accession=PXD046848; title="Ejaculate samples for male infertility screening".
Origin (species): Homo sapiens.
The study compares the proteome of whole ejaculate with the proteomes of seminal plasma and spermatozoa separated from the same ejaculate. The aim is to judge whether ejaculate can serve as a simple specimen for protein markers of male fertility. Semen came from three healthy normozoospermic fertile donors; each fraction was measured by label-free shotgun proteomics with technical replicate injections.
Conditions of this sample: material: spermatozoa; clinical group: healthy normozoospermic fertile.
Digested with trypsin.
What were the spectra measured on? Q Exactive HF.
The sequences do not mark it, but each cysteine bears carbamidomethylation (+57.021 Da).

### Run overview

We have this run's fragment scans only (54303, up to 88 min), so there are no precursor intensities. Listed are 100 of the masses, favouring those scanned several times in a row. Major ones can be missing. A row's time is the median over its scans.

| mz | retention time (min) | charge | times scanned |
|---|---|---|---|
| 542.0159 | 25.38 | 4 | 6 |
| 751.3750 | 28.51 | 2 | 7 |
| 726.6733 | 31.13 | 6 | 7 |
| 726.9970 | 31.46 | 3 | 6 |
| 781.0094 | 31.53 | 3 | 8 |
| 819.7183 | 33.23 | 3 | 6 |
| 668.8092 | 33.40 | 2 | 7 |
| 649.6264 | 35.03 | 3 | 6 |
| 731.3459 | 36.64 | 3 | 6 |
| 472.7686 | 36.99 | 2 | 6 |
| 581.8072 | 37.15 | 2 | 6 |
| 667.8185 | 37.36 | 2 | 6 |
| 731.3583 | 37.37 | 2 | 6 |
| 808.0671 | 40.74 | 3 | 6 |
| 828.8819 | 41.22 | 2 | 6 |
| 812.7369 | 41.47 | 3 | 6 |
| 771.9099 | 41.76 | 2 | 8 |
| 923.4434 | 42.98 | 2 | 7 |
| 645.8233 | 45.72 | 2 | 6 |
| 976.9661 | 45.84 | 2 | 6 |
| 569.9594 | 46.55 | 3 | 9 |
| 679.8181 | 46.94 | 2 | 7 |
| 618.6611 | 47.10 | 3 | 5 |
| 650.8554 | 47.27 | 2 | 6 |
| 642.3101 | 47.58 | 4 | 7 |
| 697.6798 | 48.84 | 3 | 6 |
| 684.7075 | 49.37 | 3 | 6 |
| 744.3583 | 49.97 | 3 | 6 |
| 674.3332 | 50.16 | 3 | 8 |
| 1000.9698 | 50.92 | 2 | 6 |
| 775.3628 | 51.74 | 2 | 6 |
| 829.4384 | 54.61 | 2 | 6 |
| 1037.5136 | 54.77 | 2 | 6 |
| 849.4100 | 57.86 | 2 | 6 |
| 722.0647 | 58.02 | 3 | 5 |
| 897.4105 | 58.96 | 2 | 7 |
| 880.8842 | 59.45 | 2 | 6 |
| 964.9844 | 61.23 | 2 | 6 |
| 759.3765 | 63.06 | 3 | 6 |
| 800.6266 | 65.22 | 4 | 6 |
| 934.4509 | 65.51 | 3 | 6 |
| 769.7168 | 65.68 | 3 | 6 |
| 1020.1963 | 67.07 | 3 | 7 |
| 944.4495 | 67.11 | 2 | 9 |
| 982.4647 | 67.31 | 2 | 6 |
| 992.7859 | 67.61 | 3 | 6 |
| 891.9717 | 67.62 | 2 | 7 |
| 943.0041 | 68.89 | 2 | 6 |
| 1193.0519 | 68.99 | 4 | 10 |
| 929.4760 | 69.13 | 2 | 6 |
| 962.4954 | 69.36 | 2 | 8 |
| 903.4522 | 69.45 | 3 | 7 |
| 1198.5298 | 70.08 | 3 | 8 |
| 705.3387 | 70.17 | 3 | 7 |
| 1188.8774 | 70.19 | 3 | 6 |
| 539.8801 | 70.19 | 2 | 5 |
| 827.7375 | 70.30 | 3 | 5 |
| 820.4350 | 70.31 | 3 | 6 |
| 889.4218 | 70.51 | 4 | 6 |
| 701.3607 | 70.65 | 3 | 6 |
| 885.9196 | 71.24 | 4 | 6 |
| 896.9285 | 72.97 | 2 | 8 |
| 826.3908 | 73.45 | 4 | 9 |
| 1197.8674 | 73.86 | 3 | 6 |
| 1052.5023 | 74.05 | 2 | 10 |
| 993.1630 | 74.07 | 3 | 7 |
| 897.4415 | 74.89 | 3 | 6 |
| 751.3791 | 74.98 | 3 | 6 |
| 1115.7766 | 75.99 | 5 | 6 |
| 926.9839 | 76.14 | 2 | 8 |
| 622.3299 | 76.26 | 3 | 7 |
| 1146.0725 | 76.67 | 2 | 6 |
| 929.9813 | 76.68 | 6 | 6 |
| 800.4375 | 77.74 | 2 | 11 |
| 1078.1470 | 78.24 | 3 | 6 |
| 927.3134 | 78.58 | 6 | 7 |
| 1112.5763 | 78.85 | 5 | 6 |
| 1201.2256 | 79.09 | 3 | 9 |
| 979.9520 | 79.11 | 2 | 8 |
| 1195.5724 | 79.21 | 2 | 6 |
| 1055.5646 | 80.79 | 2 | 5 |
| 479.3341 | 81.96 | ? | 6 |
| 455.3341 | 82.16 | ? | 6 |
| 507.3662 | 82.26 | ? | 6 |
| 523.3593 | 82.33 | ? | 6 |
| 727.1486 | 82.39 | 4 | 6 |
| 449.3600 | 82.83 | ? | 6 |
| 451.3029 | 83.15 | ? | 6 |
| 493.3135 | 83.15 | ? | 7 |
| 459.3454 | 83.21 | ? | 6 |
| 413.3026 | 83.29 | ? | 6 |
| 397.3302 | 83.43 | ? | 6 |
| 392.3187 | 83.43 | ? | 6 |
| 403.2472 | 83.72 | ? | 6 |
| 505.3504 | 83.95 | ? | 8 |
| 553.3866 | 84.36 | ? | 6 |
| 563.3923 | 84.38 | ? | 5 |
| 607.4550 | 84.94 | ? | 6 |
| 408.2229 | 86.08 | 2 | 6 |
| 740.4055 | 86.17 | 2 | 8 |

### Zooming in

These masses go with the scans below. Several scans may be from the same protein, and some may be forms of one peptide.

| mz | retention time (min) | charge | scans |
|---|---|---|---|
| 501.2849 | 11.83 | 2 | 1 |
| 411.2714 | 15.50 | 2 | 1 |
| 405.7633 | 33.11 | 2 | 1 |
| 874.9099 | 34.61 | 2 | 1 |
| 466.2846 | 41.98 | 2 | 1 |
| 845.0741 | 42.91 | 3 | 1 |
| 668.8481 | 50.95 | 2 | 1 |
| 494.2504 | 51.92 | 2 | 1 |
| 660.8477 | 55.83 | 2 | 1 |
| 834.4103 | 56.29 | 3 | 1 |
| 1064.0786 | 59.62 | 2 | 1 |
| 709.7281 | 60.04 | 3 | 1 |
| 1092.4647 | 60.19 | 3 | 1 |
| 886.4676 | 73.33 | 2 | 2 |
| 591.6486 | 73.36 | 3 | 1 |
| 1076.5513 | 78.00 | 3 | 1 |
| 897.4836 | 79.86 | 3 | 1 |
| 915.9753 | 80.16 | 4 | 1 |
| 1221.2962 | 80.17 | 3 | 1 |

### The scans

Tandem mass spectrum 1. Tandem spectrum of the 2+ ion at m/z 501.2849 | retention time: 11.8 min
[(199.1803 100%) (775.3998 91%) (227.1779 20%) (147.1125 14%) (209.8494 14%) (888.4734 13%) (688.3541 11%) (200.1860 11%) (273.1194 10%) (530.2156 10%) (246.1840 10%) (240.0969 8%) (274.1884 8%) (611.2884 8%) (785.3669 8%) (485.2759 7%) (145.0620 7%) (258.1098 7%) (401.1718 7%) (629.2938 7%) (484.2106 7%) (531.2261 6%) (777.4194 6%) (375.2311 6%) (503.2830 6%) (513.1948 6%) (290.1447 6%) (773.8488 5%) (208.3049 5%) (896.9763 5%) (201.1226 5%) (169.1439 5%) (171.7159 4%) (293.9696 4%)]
Peak identities: y1 +K 147.11; y2 +V 246.18; y3 +E 375.23; y4 +Q 503.28; y6 +GQ 688.35; y7 +S 775.40; y8 +L 888.47; b2 +LL 227.18; y4-H2O 485.28; a2 199.18; int SG 145.06; int LS 201.12; int QE-H2O 240.10; int QE 258.11; int SGQ 273.12; a2 13C 200.19
Suggested sequence: LLSGQQEVK
Confidence: confident
Protein: Leucine-rich repeat-containing protein 37A (LRRC37A, A6NMS7) (or a close relative)

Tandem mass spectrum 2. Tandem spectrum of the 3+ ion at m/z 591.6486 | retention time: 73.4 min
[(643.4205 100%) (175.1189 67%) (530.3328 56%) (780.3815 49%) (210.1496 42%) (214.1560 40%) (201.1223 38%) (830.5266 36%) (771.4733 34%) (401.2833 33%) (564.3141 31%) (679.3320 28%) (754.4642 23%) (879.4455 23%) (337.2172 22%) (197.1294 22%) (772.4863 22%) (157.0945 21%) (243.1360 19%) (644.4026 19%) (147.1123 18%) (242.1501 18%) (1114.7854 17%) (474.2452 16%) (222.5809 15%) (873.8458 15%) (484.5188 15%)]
Peak identities: y1 +R 175.12; y3 +IL 401.28; y4 +E 530.33; y5 +L 643.42; y6 +Q 771.47; b2 +GV 157.09
Suggested sequence: GVLDQMEDIQLEILR picked at isotope +1
Confidence: probable
Protein: Coiled-coil domain-containing protein 188 (CCDC188, H7C350)

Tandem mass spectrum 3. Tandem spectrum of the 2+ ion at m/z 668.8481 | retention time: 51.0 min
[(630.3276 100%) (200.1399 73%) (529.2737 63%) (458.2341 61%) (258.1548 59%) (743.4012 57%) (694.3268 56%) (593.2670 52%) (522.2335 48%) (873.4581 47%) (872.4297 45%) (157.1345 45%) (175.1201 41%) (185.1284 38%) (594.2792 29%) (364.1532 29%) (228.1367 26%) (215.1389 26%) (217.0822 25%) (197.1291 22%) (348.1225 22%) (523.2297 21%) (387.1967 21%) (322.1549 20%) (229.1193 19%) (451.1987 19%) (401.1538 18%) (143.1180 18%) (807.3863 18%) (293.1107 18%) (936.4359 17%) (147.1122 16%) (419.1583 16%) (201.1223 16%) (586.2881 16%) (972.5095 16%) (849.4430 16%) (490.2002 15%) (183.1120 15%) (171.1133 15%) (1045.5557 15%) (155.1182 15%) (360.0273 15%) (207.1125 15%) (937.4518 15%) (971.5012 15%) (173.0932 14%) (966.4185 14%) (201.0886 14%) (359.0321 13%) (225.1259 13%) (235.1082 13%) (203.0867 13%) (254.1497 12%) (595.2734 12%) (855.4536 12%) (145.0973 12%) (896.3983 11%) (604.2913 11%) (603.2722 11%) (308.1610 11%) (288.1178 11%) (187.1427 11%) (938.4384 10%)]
Peak identities: y1 +K 147.11; y7 849.44; b2 +NI 228.14; y9-CH4SO 1045.56; a2 200.14
Suggested sequence: NILM(+15.99)MTVELEK
Confidence: probable
Protein: Leucine-rich repeat-containing protein 37A (LRRC37A, A6NMS7) (or a close relative)
Probably mixed in: IASEMAYEAVELTAAEM(+15.99)R (3+), giving y1 175.12; b2 185.13; y2 322.15; y3 451.20; y4 522.23; y5 593.27; b9 966.42

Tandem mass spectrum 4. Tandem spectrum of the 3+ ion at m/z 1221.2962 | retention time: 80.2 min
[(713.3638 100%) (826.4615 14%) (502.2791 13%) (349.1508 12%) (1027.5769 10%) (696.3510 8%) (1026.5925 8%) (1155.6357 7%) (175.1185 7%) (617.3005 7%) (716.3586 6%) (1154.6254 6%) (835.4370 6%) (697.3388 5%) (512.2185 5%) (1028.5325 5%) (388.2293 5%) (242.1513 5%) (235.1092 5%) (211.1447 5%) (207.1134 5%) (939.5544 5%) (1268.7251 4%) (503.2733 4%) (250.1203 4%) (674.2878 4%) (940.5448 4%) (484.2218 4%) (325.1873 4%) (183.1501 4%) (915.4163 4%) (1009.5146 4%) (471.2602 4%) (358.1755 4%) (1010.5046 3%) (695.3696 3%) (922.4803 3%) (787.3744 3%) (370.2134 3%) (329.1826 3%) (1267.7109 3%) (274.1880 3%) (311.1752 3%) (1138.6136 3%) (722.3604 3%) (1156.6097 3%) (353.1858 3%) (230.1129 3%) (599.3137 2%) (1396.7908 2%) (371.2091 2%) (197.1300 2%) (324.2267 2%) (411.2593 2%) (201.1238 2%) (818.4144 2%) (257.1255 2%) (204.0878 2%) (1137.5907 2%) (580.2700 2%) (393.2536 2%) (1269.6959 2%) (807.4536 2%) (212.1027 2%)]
Peak identities: y1 +R 175.12; y2 +V 274.19; y3 +N 388.23; y4 +N 502.28; y6 +PN 713.36; y7 +I 826.46; y8 +L 939.55; y10 +QS 1154.63; y11 +L 1267.71; b2 +SF 235.11; b3 +N 349.15; b4 +Y 512.22; b6 +PL 722.36; b7 +L 835.44; b8 +S 922.48; b9 +S 1009.51; y3-NH3 371.21; y6-NH3 696.35; y10-NH3 1137.59; b7-NH3 818.41; a2 207.11; a4 484.22; int PL-CO 183.15; int LS 201.12; int PL 211.14; int PN 212.10; int TQ 230.11; int IQ 242.15; int QQ 257.13; int LQS-H2O 311.18; int PLL 324.23; int IPN 325.19; int LQS 329.18; int TQQ 358.18; int PLLS 411.26; int QLTQ 471.26; y10 13C 1155.64; y11 13C 1268.73
Suggested sequence: SFNYPLLSSPGDQFEIQLTQQLQSLIPNNNVR picked at isotope +1
Confidence: probable
Protein: Leucine-rich repeat-containing protein 37A (LRRC37A, A6NMS7) (or a close relative)

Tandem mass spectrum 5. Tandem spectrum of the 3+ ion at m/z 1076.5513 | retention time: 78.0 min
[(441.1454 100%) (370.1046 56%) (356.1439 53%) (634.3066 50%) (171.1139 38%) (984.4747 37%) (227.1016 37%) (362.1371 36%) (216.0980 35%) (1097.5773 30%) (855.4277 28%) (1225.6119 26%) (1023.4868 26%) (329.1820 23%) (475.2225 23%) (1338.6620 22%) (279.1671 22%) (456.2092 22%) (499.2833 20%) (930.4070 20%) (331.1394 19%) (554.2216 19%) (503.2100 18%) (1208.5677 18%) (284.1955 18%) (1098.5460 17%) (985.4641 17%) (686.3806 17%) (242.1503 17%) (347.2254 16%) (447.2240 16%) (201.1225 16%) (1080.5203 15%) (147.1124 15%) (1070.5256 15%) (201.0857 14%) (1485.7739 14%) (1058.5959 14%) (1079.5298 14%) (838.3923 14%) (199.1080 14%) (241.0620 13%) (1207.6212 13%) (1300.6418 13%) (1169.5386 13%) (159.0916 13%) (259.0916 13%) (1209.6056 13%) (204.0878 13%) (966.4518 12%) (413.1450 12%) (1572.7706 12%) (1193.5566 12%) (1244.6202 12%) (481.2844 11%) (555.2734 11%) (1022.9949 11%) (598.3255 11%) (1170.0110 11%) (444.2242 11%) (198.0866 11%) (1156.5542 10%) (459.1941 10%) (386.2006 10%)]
Peak identities: y1 +K 147.11; y3 +SL 347.23; y5 +NH 598.33; y7 +QE 855.43; y8 +E 984.47; y9 +L 1097.58; y10 +Q 1225.61; y12 +FL 1485.77; y13 +S 1572.77; y18^2 1022.99; y19^2 +L 1079.53; y22^2 +CGL 1244.62; b2 +VA 171.11; b3 +L 284.20; b5 +SQ 499.28; y7-NH3 838.39; y8-H2O 966.45; y9-NH3 1080.52; y10-H2O 1207.62; y10-NH3 1208.57; b5-H2O 481.28; parent-H2O^3 1070.53; int GSA-H2O 198.09; int GSA 216.10; int LSQ 329.18; int CGL 331.14; int CGLL 444.22
Suggested sequence: VALSQLQCGLLGSAEQSFLQLEQENHSLK
Confidence: confident
Protein: Coiled-coil domain-containing protein 188 (CCDC188, H7C350)

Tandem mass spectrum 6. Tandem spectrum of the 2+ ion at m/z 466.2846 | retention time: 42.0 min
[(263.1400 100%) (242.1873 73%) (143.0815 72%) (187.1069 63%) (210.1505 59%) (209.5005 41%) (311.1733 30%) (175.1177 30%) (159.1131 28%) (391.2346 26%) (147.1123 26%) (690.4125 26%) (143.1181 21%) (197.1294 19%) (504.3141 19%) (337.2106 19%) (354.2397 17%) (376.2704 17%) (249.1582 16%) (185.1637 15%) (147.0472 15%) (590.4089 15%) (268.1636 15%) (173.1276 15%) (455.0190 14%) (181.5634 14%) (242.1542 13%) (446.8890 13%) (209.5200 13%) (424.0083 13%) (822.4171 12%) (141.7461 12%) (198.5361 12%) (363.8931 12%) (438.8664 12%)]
Peak identities: y2 +PF 263.14; y3 +K 391.23; y4 +L 504.31; y6 +SV 690.41; b2 +AA 143.08; b3 +V 242.15; b4-H2O 311.17
Suggested sequence: AAVSVLKPF
Confidence: confident
Protein: Leucine-rich repeat-containing protein 37A (LRRC37A, A6NMS7) (or a close relative)

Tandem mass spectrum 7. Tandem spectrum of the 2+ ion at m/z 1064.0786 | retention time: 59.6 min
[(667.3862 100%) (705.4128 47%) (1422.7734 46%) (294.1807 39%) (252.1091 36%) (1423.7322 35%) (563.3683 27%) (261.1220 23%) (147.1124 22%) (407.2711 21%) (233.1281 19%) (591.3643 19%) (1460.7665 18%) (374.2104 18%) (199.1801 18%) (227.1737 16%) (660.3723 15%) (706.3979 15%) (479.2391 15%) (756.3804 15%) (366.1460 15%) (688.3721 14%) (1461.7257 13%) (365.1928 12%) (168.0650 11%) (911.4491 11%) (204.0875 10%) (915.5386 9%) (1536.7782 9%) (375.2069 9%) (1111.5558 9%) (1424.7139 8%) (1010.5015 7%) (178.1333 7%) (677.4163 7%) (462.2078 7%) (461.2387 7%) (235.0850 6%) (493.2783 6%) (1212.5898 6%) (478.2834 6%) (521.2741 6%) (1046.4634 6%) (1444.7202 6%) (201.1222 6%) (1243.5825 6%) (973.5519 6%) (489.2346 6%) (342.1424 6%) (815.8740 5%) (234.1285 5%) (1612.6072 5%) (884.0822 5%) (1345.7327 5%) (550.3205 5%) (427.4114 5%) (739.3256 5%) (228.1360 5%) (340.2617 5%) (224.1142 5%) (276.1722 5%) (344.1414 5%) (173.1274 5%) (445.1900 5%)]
Peak identities: y1 +K 147.11; y2 +F 294.18; y3 +L 407.27; y5 +PY 667.39; y7 +ED 911.45; y8 +V 1010.50; y9 +T 1111.56; y12 +PLT 1422.77; y13 +N 1536.78; b2 +LI 227.17; b3 +L 340.26; b5 +NH 591.36; b6 +N 705.41; b8 +PL 915.54; b12 1345.73; b13 +D 1460.77; y2-H2O 276.17; b6-NH3 688.37; b10-H2O^2 550.32; a2 199.18; a5 563.37; int TV-CO 173.13; int TV 201.12; int NH-CO 224.11; int LN 228.14; int PY-CO 233.13; int NH 252.11; int PY 261.12; int LNH 365.19; int TVED 445.19; int DPYL 489.23; int PYLF 521.27
Suggested sequence: LILNHNPLTTVEDPYLFK
Confidence: confident
Protein: Leucine-rich repeat-containing protein 37A (LRRC37A, A6NMS7) (or a close relative)

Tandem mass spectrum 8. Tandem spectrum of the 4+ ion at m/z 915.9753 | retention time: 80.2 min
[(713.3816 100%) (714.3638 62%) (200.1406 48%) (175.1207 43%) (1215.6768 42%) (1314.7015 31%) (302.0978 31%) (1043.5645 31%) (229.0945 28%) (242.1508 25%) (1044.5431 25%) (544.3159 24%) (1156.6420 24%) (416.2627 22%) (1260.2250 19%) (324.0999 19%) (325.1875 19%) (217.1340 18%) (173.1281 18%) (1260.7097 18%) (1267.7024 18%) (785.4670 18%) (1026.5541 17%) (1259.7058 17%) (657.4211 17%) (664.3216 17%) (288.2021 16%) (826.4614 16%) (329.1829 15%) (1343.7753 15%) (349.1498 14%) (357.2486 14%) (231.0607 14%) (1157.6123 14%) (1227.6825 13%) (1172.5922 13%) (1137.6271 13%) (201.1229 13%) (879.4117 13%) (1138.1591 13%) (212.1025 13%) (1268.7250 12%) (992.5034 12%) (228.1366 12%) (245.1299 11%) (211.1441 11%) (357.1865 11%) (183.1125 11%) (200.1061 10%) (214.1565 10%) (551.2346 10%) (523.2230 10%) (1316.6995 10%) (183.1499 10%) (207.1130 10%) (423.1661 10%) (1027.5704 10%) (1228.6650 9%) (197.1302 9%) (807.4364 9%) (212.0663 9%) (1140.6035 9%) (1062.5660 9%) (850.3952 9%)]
Peak identities: y1 +R 175.12; y6 713.38; y6^2 357.19; y7 +I 826.46; y9 +SL 1026.55; y11 +LQ 1267.70; b3 +SFN 349.15; a2 207.11
Suggested sequence: SFNYPLLSSPGDQFEIQLTQQLQSLIPNNNVR
Confidence: possible
Protein: Leucine-rich repeat-containing protein 37A (LRRC37A, A6NMS7) (or a close relative), if the peptide is right
Probably mixed in: YCVQLSQIQAQISALEEQLQQIR (3+), giving y2 288.20; b2 324.10; y3 416.26; b3 423.17; y4 544.32; y11 1314.70

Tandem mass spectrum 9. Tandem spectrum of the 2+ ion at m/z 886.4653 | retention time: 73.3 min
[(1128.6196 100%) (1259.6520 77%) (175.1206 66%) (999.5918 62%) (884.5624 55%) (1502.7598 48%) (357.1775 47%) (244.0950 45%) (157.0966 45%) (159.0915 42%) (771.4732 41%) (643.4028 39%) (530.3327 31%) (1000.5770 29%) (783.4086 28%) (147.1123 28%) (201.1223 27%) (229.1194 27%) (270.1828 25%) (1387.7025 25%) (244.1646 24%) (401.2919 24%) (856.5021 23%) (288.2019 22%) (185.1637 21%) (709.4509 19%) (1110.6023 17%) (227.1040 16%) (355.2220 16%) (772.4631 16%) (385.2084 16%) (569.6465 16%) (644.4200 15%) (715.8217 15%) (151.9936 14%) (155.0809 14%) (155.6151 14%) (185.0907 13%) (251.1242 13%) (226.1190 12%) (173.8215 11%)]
Peak identities: y1 +R 175.12; y2 +L 288.20; y3 +I 401.29; y4 +E 530.33; y5 +L 643.40; y6 +Q 771.47; y7 +I 884.56; y8 +D 999.59; y9 +E 1128.62; y10 +M 1259.65; y11 +Q 1387.70; y12 +D 1502.76; b2 +GV 157.10; b3 +L 270.18; b4 +D 385.21; y9-H2O 1110.60; int LD-CO 201.12; int LD 229.12; int DQ 244.10; int LDQ 357.18
Suggested sequence: GVLDQMEDIQLEILR
Confidence: confident
Protein: Coiled-coil domain-containing protein 188 (CCDC188, H7C350)

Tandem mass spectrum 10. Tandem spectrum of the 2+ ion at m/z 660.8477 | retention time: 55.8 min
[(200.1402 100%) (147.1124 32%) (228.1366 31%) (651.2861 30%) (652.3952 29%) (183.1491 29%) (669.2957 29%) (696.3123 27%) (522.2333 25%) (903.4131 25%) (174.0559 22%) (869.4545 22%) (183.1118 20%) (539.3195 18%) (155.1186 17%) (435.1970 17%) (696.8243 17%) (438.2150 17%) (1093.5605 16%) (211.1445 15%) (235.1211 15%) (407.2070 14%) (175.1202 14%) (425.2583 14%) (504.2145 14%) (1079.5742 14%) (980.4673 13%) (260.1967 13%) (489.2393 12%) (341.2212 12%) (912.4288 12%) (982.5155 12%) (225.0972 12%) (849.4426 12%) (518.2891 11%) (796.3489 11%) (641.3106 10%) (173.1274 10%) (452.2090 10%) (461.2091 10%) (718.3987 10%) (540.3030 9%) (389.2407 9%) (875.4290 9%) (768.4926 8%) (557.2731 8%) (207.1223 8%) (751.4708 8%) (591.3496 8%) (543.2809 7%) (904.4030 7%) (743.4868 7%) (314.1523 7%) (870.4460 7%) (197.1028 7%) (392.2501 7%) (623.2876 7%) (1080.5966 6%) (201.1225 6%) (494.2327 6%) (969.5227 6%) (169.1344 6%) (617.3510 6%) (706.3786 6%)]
Against scan 3, this peptide measures about 16.00 Da lighter. Recurring here: that scan's b2, y1 and y7.
Peak identities: y1 +K 147.11; y3 +LE 389.24; y4 +E 518.29; y5 +V 617.35; y6 +T 718.40; y7 +M 849.44; y8 +M 980.47; y9 +L 1093.56; b2 +NI 228.14; b3 +L 341.22; a2 200.14; int MTVE 461.21
Suggested sequence: NILMMTVELEK
Confidence: confident
Protein: Leucine-rich repeat-containing protein 37A (LRRC37A, A6NMS7) (or a close relative)

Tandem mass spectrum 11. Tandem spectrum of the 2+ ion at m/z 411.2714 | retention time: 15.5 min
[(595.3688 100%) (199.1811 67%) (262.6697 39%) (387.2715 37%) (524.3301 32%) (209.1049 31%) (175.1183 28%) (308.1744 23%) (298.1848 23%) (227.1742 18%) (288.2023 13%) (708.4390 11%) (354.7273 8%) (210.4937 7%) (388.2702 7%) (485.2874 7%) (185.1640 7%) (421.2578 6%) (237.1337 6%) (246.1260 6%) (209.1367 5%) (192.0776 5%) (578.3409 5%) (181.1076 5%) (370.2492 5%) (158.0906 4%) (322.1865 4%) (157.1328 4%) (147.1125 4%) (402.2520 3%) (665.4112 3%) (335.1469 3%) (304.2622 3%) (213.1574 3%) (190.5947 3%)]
Peak identities: y1 +R 175.12; y2 +I 288.20; y3 +V 387.27; y4 +H 524.33; y4^2 262.67; y5 +A 595.37; y5^2 298.18; y6 +I 708.44; y6^2 354.73; b2 +LI 227.17; y1-NH3 158.09; y3-NH3 370.25; y5-NH3 578.34; b4-H2O^2 209.14; a2 199.18; int AH-CO 181.11; int VI-CO 185.16; int AH 209.10; int VI 213.16; int HV 237.13; int IAH 322.19; int IAHV 421.26
Suggested sequence: LIAHVIR
Confidence: confident
Protein: Leucine-rich repeat-containing protein 37A (LRRC37A, A6NMS7) (or a close relative)

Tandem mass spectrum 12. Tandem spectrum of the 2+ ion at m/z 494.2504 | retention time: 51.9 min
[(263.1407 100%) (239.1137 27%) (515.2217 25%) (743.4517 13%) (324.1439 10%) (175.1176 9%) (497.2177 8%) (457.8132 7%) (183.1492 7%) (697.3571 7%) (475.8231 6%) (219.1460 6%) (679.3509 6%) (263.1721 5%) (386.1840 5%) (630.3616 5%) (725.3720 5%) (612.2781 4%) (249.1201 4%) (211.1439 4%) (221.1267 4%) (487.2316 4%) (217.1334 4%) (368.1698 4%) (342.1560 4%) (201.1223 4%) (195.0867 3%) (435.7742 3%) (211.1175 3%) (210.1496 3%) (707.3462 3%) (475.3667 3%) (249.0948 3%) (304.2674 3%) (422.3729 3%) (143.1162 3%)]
Peak identities: y2 +PF 263.14; b2 +HT 239.11; b3 +F 386.18; b4 +E 515.22; b5 +P 612.28; b6 +L 725.37; b3-H2O 368.17; b4-H2O 497.22; b6-H2O 707.35; a2 211.12; a4 487.23; int PL-CO 183.15; int PL 211.14
Suggested sequence: HTFEPLPF
Confidence: probable
Protein: Leucine-rich repeat-containing protein 37A (LRRC37A, A6NMS7) (or a close relative)

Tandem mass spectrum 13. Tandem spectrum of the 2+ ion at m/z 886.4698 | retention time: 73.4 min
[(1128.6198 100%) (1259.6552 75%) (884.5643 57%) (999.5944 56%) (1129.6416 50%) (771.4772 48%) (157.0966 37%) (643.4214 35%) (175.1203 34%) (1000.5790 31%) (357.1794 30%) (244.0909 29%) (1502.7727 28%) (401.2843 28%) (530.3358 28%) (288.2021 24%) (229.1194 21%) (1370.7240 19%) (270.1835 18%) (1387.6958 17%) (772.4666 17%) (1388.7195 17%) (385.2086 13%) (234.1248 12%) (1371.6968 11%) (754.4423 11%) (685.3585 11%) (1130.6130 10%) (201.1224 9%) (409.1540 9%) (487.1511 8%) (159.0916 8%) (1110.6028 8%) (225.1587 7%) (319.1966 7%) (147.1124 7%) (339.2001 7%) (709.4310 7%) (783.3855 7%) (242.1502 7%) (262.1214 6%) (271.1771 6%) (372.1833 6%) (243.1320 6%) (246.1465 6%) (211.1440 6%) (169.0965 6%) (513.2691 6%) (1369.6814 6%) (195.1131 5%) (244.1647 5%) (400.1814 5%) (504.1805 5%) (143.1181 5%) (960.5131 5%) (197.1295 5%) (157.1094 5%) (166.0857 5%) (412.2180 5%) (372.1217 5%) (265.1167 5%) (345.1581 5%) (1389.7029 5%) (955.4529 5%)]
Same precursor as scan 9 and at about the same time. Shared peaks include scan 9's y3, y4, y6, y7, y8, y9, y10 and y12.
Peak identities: y1 +R 175.12; y2 +L 288.20; y3 +I 401.28; y4 +E 530.34; y5 +L 643.42; y6 +Q 771.48; y7 +I 884.56; y8 +D 999.59; y9 +E 1128.62; y10 +M 1259.66; y12 +DQ 1502.77; b2 +GV 157.10; b3 +L 270.18; b4 +D 385.21; b5 +Q 513.27; y1-H2O 157.11; y2-NH3 271.18; y6-NH3 754.44; y9-H2O 1110.60; y11-NH3 1370.72; y11-H2O^2 685.36; int LD 229.12; int IQ 242.15; int LDQ 357.18; int DQME 504.18
Suggested sequence: GVLDQMEDIQLEILR
Confidence: confident
Protein: Coiled-coil domain-containing protein 188 (CCDC188, H7C350)

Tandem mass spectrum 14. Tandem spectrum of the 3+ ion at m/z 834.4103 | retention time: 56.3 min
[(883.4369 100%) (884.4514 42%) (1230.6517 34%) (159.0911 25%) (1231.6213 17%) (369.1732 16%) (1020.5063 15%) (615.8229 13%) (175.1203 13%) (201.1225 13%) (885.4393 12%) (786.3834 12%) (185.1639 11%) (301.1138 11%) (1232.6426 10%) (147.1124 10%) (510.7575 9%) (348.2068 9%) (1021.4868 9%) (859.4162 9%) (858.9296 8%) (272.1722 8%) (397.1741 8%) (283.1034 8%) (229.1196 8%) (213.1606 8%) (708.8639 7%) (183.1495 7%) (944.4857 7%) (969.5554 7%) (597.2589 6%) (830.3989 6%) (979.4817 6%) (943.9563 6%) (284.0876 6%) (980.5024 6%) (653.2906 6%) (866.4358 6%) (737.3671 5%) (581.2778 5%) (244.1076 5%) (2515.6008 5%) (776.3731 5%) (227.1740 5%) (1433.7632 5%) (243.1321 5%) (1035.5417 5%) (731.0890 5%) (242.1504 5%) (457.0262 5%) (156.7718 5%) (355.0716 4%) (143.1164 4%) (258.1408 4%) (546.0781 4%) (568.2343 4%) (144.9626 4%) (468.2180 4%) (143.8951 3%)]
Peak identities: y1 +R 175.12; y2 +P 272.17; y8 786.38; y9 +P 883.44; y10 +H 1020.51; y10^2 510.76; y12 +PL 1230.65; y12^2 615.82; y13^2 +W 708.86; y14^2 +G 737.37; y15^2 +W 830.40; y16^2 +G 858.93; y18^2 +GL 943.96; y19^2 +A 979.48; b3 +QGD 301.11; b3-H2O 283.10; b3-NH3 284.09; b4-NH3 397.17; b6-NH3 597.26; b7-H2O 653.29; int DL-CO 201.12; int DL 229.12; int AGL 242.15; int LE 243.13; int GW 244.11; imm. W 159.09
Suggested sequence: QGDLEAGLGWGWPLHPGSNQGAPR picked at isotope +1
Confidence: confident
Protein: Coiled-coil domain-containing protein 188 (CCDC188, H7C350)

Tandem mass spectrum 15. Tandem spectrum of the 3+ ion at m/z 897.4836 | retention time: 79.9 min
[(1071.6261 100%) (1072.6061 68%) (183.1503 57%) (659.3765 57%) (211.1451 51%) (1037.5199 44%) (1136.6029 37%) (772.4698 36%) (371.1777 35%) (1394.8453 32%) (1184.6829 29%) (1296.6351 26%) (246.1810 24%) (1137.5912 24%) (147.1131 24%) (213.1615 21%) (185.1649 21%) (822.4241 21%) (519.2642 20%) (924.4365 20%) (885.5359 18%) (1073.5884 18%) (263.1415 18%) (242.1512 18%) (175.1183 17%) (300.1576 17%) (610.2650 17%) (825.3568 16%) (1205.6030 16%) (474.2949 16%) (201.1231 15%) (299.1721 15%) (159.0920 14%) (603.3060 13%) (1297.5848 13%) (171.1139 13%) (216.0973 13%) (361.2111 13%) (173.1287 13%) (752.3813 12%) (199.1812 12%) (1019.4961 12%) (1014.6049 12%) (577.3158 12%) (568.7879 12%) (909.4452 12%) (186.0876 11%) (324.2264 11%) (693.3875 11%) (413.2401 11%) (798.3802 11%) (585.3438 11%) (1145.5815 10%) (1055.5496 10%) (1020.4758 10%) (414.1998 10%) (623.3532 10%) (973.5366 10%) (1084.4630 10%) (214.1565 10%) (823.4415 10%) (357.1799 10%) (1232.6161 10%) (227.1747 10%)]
Peak identities: y1 +K 147.11; y2 +V 246.18; y3 +D 361.21; y4 +L 474.29; y6 +GQ 659.38; y7 +L 772.47; y8 +I 885.54; y9 +E 1014.60; y10 +G 1071.63; y11 +I 1184.68; y13 +PL 1394.85; b2 +VL 213.16; b6 693.39; b7 +E 822.42; b8 +S 909.45; b9 +Q 1037.52; b9^2 519.26; b10 +V 1136.60; b10^2 568.79; b11 +C 1296.64; b9-H2O 1019.50; b9-NH3 1020.48; b11-CH4SO 1232.62; a2 185.16; int LGQ 299.17; int IGE 300.16; int QLD 357.18; int CPL 371.18; int LIGE 413.24; int GQLD 414.20; int PHM(+15.99)VE 610.27
Suggested sequence: VLPHM(+15.99)VESQVCPLIGEILGQLDVK
Confidence: confident
Protein: BPI fold-containing family A member 3 (BPIFA3, Q9BQP9)

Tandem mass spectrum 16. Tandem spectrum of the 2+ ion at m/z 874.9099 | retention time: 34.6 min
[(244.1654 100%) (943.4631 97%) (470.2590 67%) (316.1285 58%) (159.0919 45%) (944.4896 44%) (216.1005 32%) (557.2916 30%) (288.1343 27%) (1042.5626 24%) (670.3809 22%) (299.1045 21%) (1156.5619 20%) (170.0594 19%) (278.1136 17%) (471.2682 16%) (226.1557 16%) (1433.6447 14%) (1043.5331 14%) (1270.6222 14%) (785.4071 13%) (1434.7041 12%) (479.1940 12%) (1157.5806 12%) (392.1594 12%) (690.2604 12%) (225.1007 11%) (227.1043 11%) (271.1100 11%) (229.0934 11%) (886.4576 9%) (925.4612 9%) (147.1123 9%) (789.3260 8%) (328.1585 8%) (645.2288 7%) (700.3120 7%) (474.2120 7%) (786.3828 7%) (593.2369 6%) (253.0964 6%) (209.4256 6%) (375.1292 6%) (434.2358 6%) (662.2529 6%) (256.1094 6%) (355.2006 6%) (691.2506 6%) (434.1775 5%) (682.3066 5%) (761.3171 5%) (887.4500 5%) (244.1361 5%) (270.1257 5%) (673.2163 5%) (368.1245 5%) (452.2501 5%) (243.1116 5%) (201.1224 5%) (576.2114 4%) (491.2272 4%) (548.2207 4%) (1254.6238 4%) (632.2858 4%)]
Peak identities: y1 +K 147.11; y2 +P 244.17; y4 +PE 470.26; y5 +S 557.29; y6 +L 670.38; y7 +D 785.41; y8 +T 886.46; y9 +G 943.46; y11 +NV 1156.56; y12 +N 1270.62; b2 +WE 316.13; b3 +Y 479.19; b4 +N 593.24; y2-H2O 226.16; y3-H2O 355.20; y4-H2O 452.25; y9-H2O 925.46; b4-NH3 576.21; b5-NH3 690.26; b6-NH3 789.33; a2 288.13; int LS 201.12; int PE 227.10; int NN 229.09; int YN 278.11; int NNV 328.16; int YNNV 491.23; imm. W 159.09
Suggested sequence: WEYNNVGTDLSPEPK
Confidence: confident
Protein: Leucine-rich repeat-containing protein 37A (LRRC37A, A6NMS7) (or a close relative)

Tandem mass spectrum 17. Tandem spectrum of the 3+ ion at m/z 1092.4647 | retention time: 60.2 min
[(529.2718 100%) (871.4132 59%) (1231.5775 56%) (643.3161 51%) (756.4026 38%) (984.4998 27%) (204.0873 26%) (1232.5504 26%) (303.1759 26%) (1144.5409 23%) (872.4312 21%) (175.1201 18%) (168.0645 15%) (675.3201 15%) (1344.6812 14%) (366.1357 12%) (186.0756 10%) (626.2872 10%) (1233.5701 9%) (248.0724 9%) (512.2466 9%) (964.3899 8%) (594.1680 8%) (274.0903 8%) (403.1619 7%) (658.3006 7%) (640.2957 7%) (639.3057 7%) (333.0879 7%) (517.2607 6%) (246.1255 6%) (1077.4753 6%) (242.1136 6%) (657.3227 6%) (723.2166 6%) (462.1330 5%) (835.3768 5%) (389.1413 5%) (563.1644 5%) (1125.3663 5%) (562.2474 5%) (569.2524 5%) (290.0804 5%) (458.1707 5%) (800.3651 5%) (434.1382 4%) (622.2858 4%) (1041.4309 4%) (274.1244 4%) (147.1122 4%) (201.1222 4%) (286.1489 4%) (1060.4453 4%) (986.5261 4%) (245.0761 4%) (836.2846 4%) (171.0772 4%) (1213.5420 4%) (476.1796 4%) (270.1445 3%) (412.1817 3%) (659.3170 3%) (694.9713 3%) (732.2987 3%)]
Peak identities: y1 +R 175.12; y2 +Q 303.18; y4 +PE 529.27; y5 +N 643.32; y6 +L 756.40; y7 +D 871.41; y8 +I 984.50; y9 +C 1144.54; y10 +S 1231.58; y11 +L 1344.68; b6 562.25; b7 +I 675.32; b8 +C 835.38; b9 +E 964.39; b10 +L 1077.48; y2-NH3 286.15; y4-NH3 512.25; y5-NH3 626.29; y10-H2O 1213.54; b3-H2O 242.11; b7-H2O 657.32; b7-NH3 658.30; b10-NH3 1060.45; int LS 201.12; int DE 245.08; int IC-CO 246.13; int IC 274.12; int CE 290.08; int CGD 333.09; int ICE 403.16; int SCID 476.18
Suggested sequence: ASTSTNICELCTCGDEMLSCIDLNPEQR picked at isotope +1
Confidence: confident
Protein: Leucine-rich repeat-containing protein 37A (LRRC37A, A6NMS7) (or a close relative)

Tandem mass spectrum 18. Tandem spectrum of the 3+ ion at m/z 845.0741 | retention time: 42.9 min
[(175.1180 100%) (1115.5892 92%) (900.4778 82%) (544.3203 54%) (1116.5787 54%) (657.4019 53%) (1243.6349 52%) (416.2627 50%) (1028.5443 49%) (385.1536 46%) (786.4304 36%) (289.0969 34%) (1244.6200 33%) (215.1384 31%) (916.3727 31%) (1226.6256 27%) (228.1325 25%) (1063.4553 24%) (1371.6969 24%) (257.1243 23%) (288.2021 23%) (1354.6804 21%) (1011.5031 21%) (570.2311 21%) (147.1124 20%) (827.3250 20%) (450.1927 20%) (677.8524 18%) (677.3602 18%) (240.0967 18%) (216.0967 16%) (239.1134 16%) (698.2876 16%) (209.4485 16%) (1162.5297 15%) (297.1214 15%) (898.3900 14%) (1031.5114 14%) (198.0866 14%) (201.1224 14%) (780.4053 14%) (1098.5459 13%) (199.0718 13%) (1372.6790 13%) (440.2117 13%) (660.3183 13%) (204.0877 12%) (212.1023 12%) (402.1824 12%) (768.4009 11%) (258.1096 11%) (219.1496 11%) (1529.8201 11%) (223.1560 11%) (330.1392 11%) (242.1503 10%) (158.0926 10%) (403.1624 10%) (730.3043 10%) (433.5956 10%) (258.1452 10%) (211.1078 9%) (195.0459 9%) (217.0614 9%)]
Peak identities: y1 +R 175.12; y2 +I 288.20; y3 +Q 416.26; y4 +Q 544.32; y5 +L 657.40; y7 +NE 900.48; y8 +Q 1028.54; y9 +S 1115.59; y10 +Q 1243.63; y11 +Q 1371.70; b3 +ELC 403.16; b8 916.37; b9 +F 1063.46; b10 +V 1162.53; y1-NH3 158.09; y8-NH3 1011.50; y9-NH3 1098.55; y10-NH3 1226.63; y11-NH3 1354.68; b3-H2O 385.15; b5-H2O 570.23; b6-H2O 698.29; b7-H2O 827.33; a2 215.14; int QS-H2O 198.09; int QS 216.10; int VQ 228.13; int QE-H2O 240.10; int LQ 242.15; int QQ 257.12; int QE 258.11; int CQ 289.10; int SQN 330.14; int LCQ 402.18
Suggested sequence: ELCQGQEAFVQQSQNELQQIR
Confidence: confident
Protein: Coiled-coil domain-containing protein 188 (CCDC188, H7C350)

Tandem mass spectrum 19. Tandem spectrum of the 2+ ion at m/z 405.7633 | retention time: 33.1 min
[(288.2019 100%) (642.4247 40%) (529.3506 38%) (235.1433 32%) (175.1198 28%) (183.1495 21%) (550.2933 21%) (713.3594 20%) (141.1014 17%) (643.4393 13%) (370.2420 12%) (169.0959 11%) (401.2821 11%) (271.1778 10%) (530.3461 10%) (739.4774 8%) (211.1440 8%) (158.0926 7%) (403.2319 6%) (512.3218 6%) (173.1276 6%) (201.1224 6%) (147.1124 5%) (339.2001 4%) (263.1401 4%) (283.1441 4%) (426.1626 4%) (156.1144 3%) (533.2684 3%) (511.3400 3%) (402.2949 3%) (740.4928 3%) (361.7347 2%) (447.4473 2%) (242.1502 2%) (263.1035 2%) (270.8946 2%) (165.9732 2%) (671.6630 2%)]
Peak identities: y1 +R 175.12; y2 +L 288.20; y3 +L 401.28; y5 +LQ 642.42; y6 +P 739.48; y6^2 370.24; b2 +AP 169.10; y1-NH3 158.09; y2-NH3 271.18; y4-NH3 512.32; y6-NH3^2 361.73; a2 141.10; int PL-CO 183.15; int PL 211.14; int LQ 242.15; int PLQ 339.20
Suggested sequence: APLQLLR
Confidence: confident
Protein: Coiled-coil domain-containing protein 188 (CCDC188, H7C350)

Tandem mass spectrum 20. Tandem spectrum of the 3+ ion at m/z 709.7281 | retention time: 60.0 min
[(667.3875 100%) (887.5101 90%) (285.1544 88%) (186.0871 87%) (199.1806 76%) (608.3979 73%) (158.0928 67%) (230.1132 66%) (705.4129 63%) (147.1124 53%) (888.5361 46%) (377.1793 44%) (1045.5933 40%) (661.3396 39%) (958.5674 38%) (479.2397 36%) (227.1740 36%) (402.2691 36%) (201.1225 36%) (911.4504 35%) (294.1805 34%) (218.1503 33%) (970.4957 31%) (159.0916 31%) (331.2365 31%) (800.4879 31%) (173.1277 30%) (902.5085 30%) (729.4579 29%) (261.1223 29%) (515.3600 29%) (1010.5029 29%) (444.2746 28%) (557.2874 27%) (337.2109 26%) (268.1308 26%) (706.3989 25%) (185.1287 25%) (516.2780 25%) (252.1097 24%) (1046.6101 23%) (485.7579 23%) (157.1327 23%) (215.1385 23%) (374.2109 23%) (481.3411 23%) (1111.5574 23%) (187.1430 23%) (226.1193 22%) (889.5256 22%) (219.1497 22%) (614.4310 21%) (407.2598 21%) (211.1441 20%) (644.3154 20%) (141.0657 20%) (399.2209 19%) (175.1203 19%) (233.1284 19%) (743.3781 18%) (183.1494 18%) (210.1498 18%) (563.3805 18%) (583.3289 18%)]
Same neutral mass as scan 7, at another charge and at about the same time. Shared peaks include scan 7's b2, b6, y1, y2, y5, y7, y8 and y9.
Peak identities: y1 +K 147.11; y2 +F 294.18; y3 +L 407.26; y5 +PY 667.39; y7 +ED 911.45; y8 +V 1010.50; y9 +T 1111.56; b2 +LI 227.17; b6 705.41; a2 199.18
Suggested sequence: LILNHNPLTTVEDPYLFK
Confidence: probable
Protein: Leucine-rich repeat-containing protein 37A (LRRC37A, A6NMS7) (or a close relative)

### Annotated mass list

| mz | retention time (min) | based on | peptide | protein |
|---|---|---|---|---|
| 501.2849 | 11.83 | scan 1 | LLSGQQEVK | LRRC37A (or a close relative) |
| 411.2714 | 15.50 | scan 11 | LIAHVIR | LRRC37A (or a close relative) |
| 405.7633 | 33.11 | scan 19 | APLQLLR | CCDC188 |
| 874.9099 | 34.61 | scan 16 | WEYNNVGTDLSPEPK | LRRC37A (or a close relative) |
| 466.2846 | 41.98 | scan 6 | AAVSVLKPF | LRRC37A (or a close relative) |
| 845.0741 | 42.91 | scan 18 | ELCQGQEAFVQQSQNELQQIR | CCDC188 |
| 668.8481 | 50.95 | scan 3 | NILM(+15.99)MTVELEK | LRRC37A (or a close relative) |
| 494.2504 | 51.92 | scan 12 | HTFEPLPF | LRRC37A (or a close relative) |
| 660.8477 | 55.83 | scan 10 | NILMMTVELEK | LRRC37A (or a close relative) |
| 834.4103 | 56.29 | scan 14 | QGDLEAGLGWGWPLHPGSNQGAPR picked at isotope +1 | CCDC188 |
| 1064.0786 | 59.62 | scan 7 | LILNHNPLTTVEDPYLFK | LRRC37A (or a close relative) |
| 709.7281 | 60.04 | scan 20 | LILNHNPLTTVEDPYLFK | LRRC37A (or a close relative) |
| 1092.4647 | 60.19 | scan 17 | ASTSTNICELCTCGDEMLSCIDLNPEQR picked at isotope +1 | LRRC37A (or a close relative) |
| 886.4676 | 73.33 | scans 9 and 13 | GVLDQMEDIQLEILR | CCDC188 |
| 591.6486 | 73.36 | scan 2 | GVLDQMEDIQLEILR picked at isotope +1 | CCDC188 |
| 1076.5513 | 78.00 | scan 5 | VALSQLQCGLLGSAEQSFLQLEQENHSLK | CCDC188 |
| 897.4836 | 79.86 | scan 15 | VLPHM(+15.99)VESQVCPLIGEILGQLDVK | BPIFA3 |
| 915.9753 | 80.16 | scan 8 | SFNYPLLSSPGDQFEIQLTQQLQSLIPNNNVR (uncertain) | LRRC37A (or a close relative), if the peptide is right |
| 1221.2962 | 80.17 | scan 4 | SFNYPLLSSPGDQFEIQLTQQLQSLIPNNNVR picked at isotope +1 | LRRC37A (or a close relative) |

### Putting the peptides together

- Scans 1, 3, 4, 6, 7, 10, 11, 12, 16, 17 and 20: 9 peptides of Leucine-rich repeat-containing protein 37A (LRRC37A, A6NMS7). These scans cover residues 824-851, 931-938, 969-986, 1007-1017, 1243-1251, 1445-1491, 1493-1499 and 1527-1535 of its 1700 residues. Each could also come from a close relative. Scan 8 may belong here too.
- Scans 2, 5, 9, 13, 14, 18 and 19: 5 peptides of Coiled-coil domain-containing protein 188 (CCDC188, H7C350). These scans cover residues 94-117, 146-174, 223-229, 231-251 and 291-305 of its 402 residues.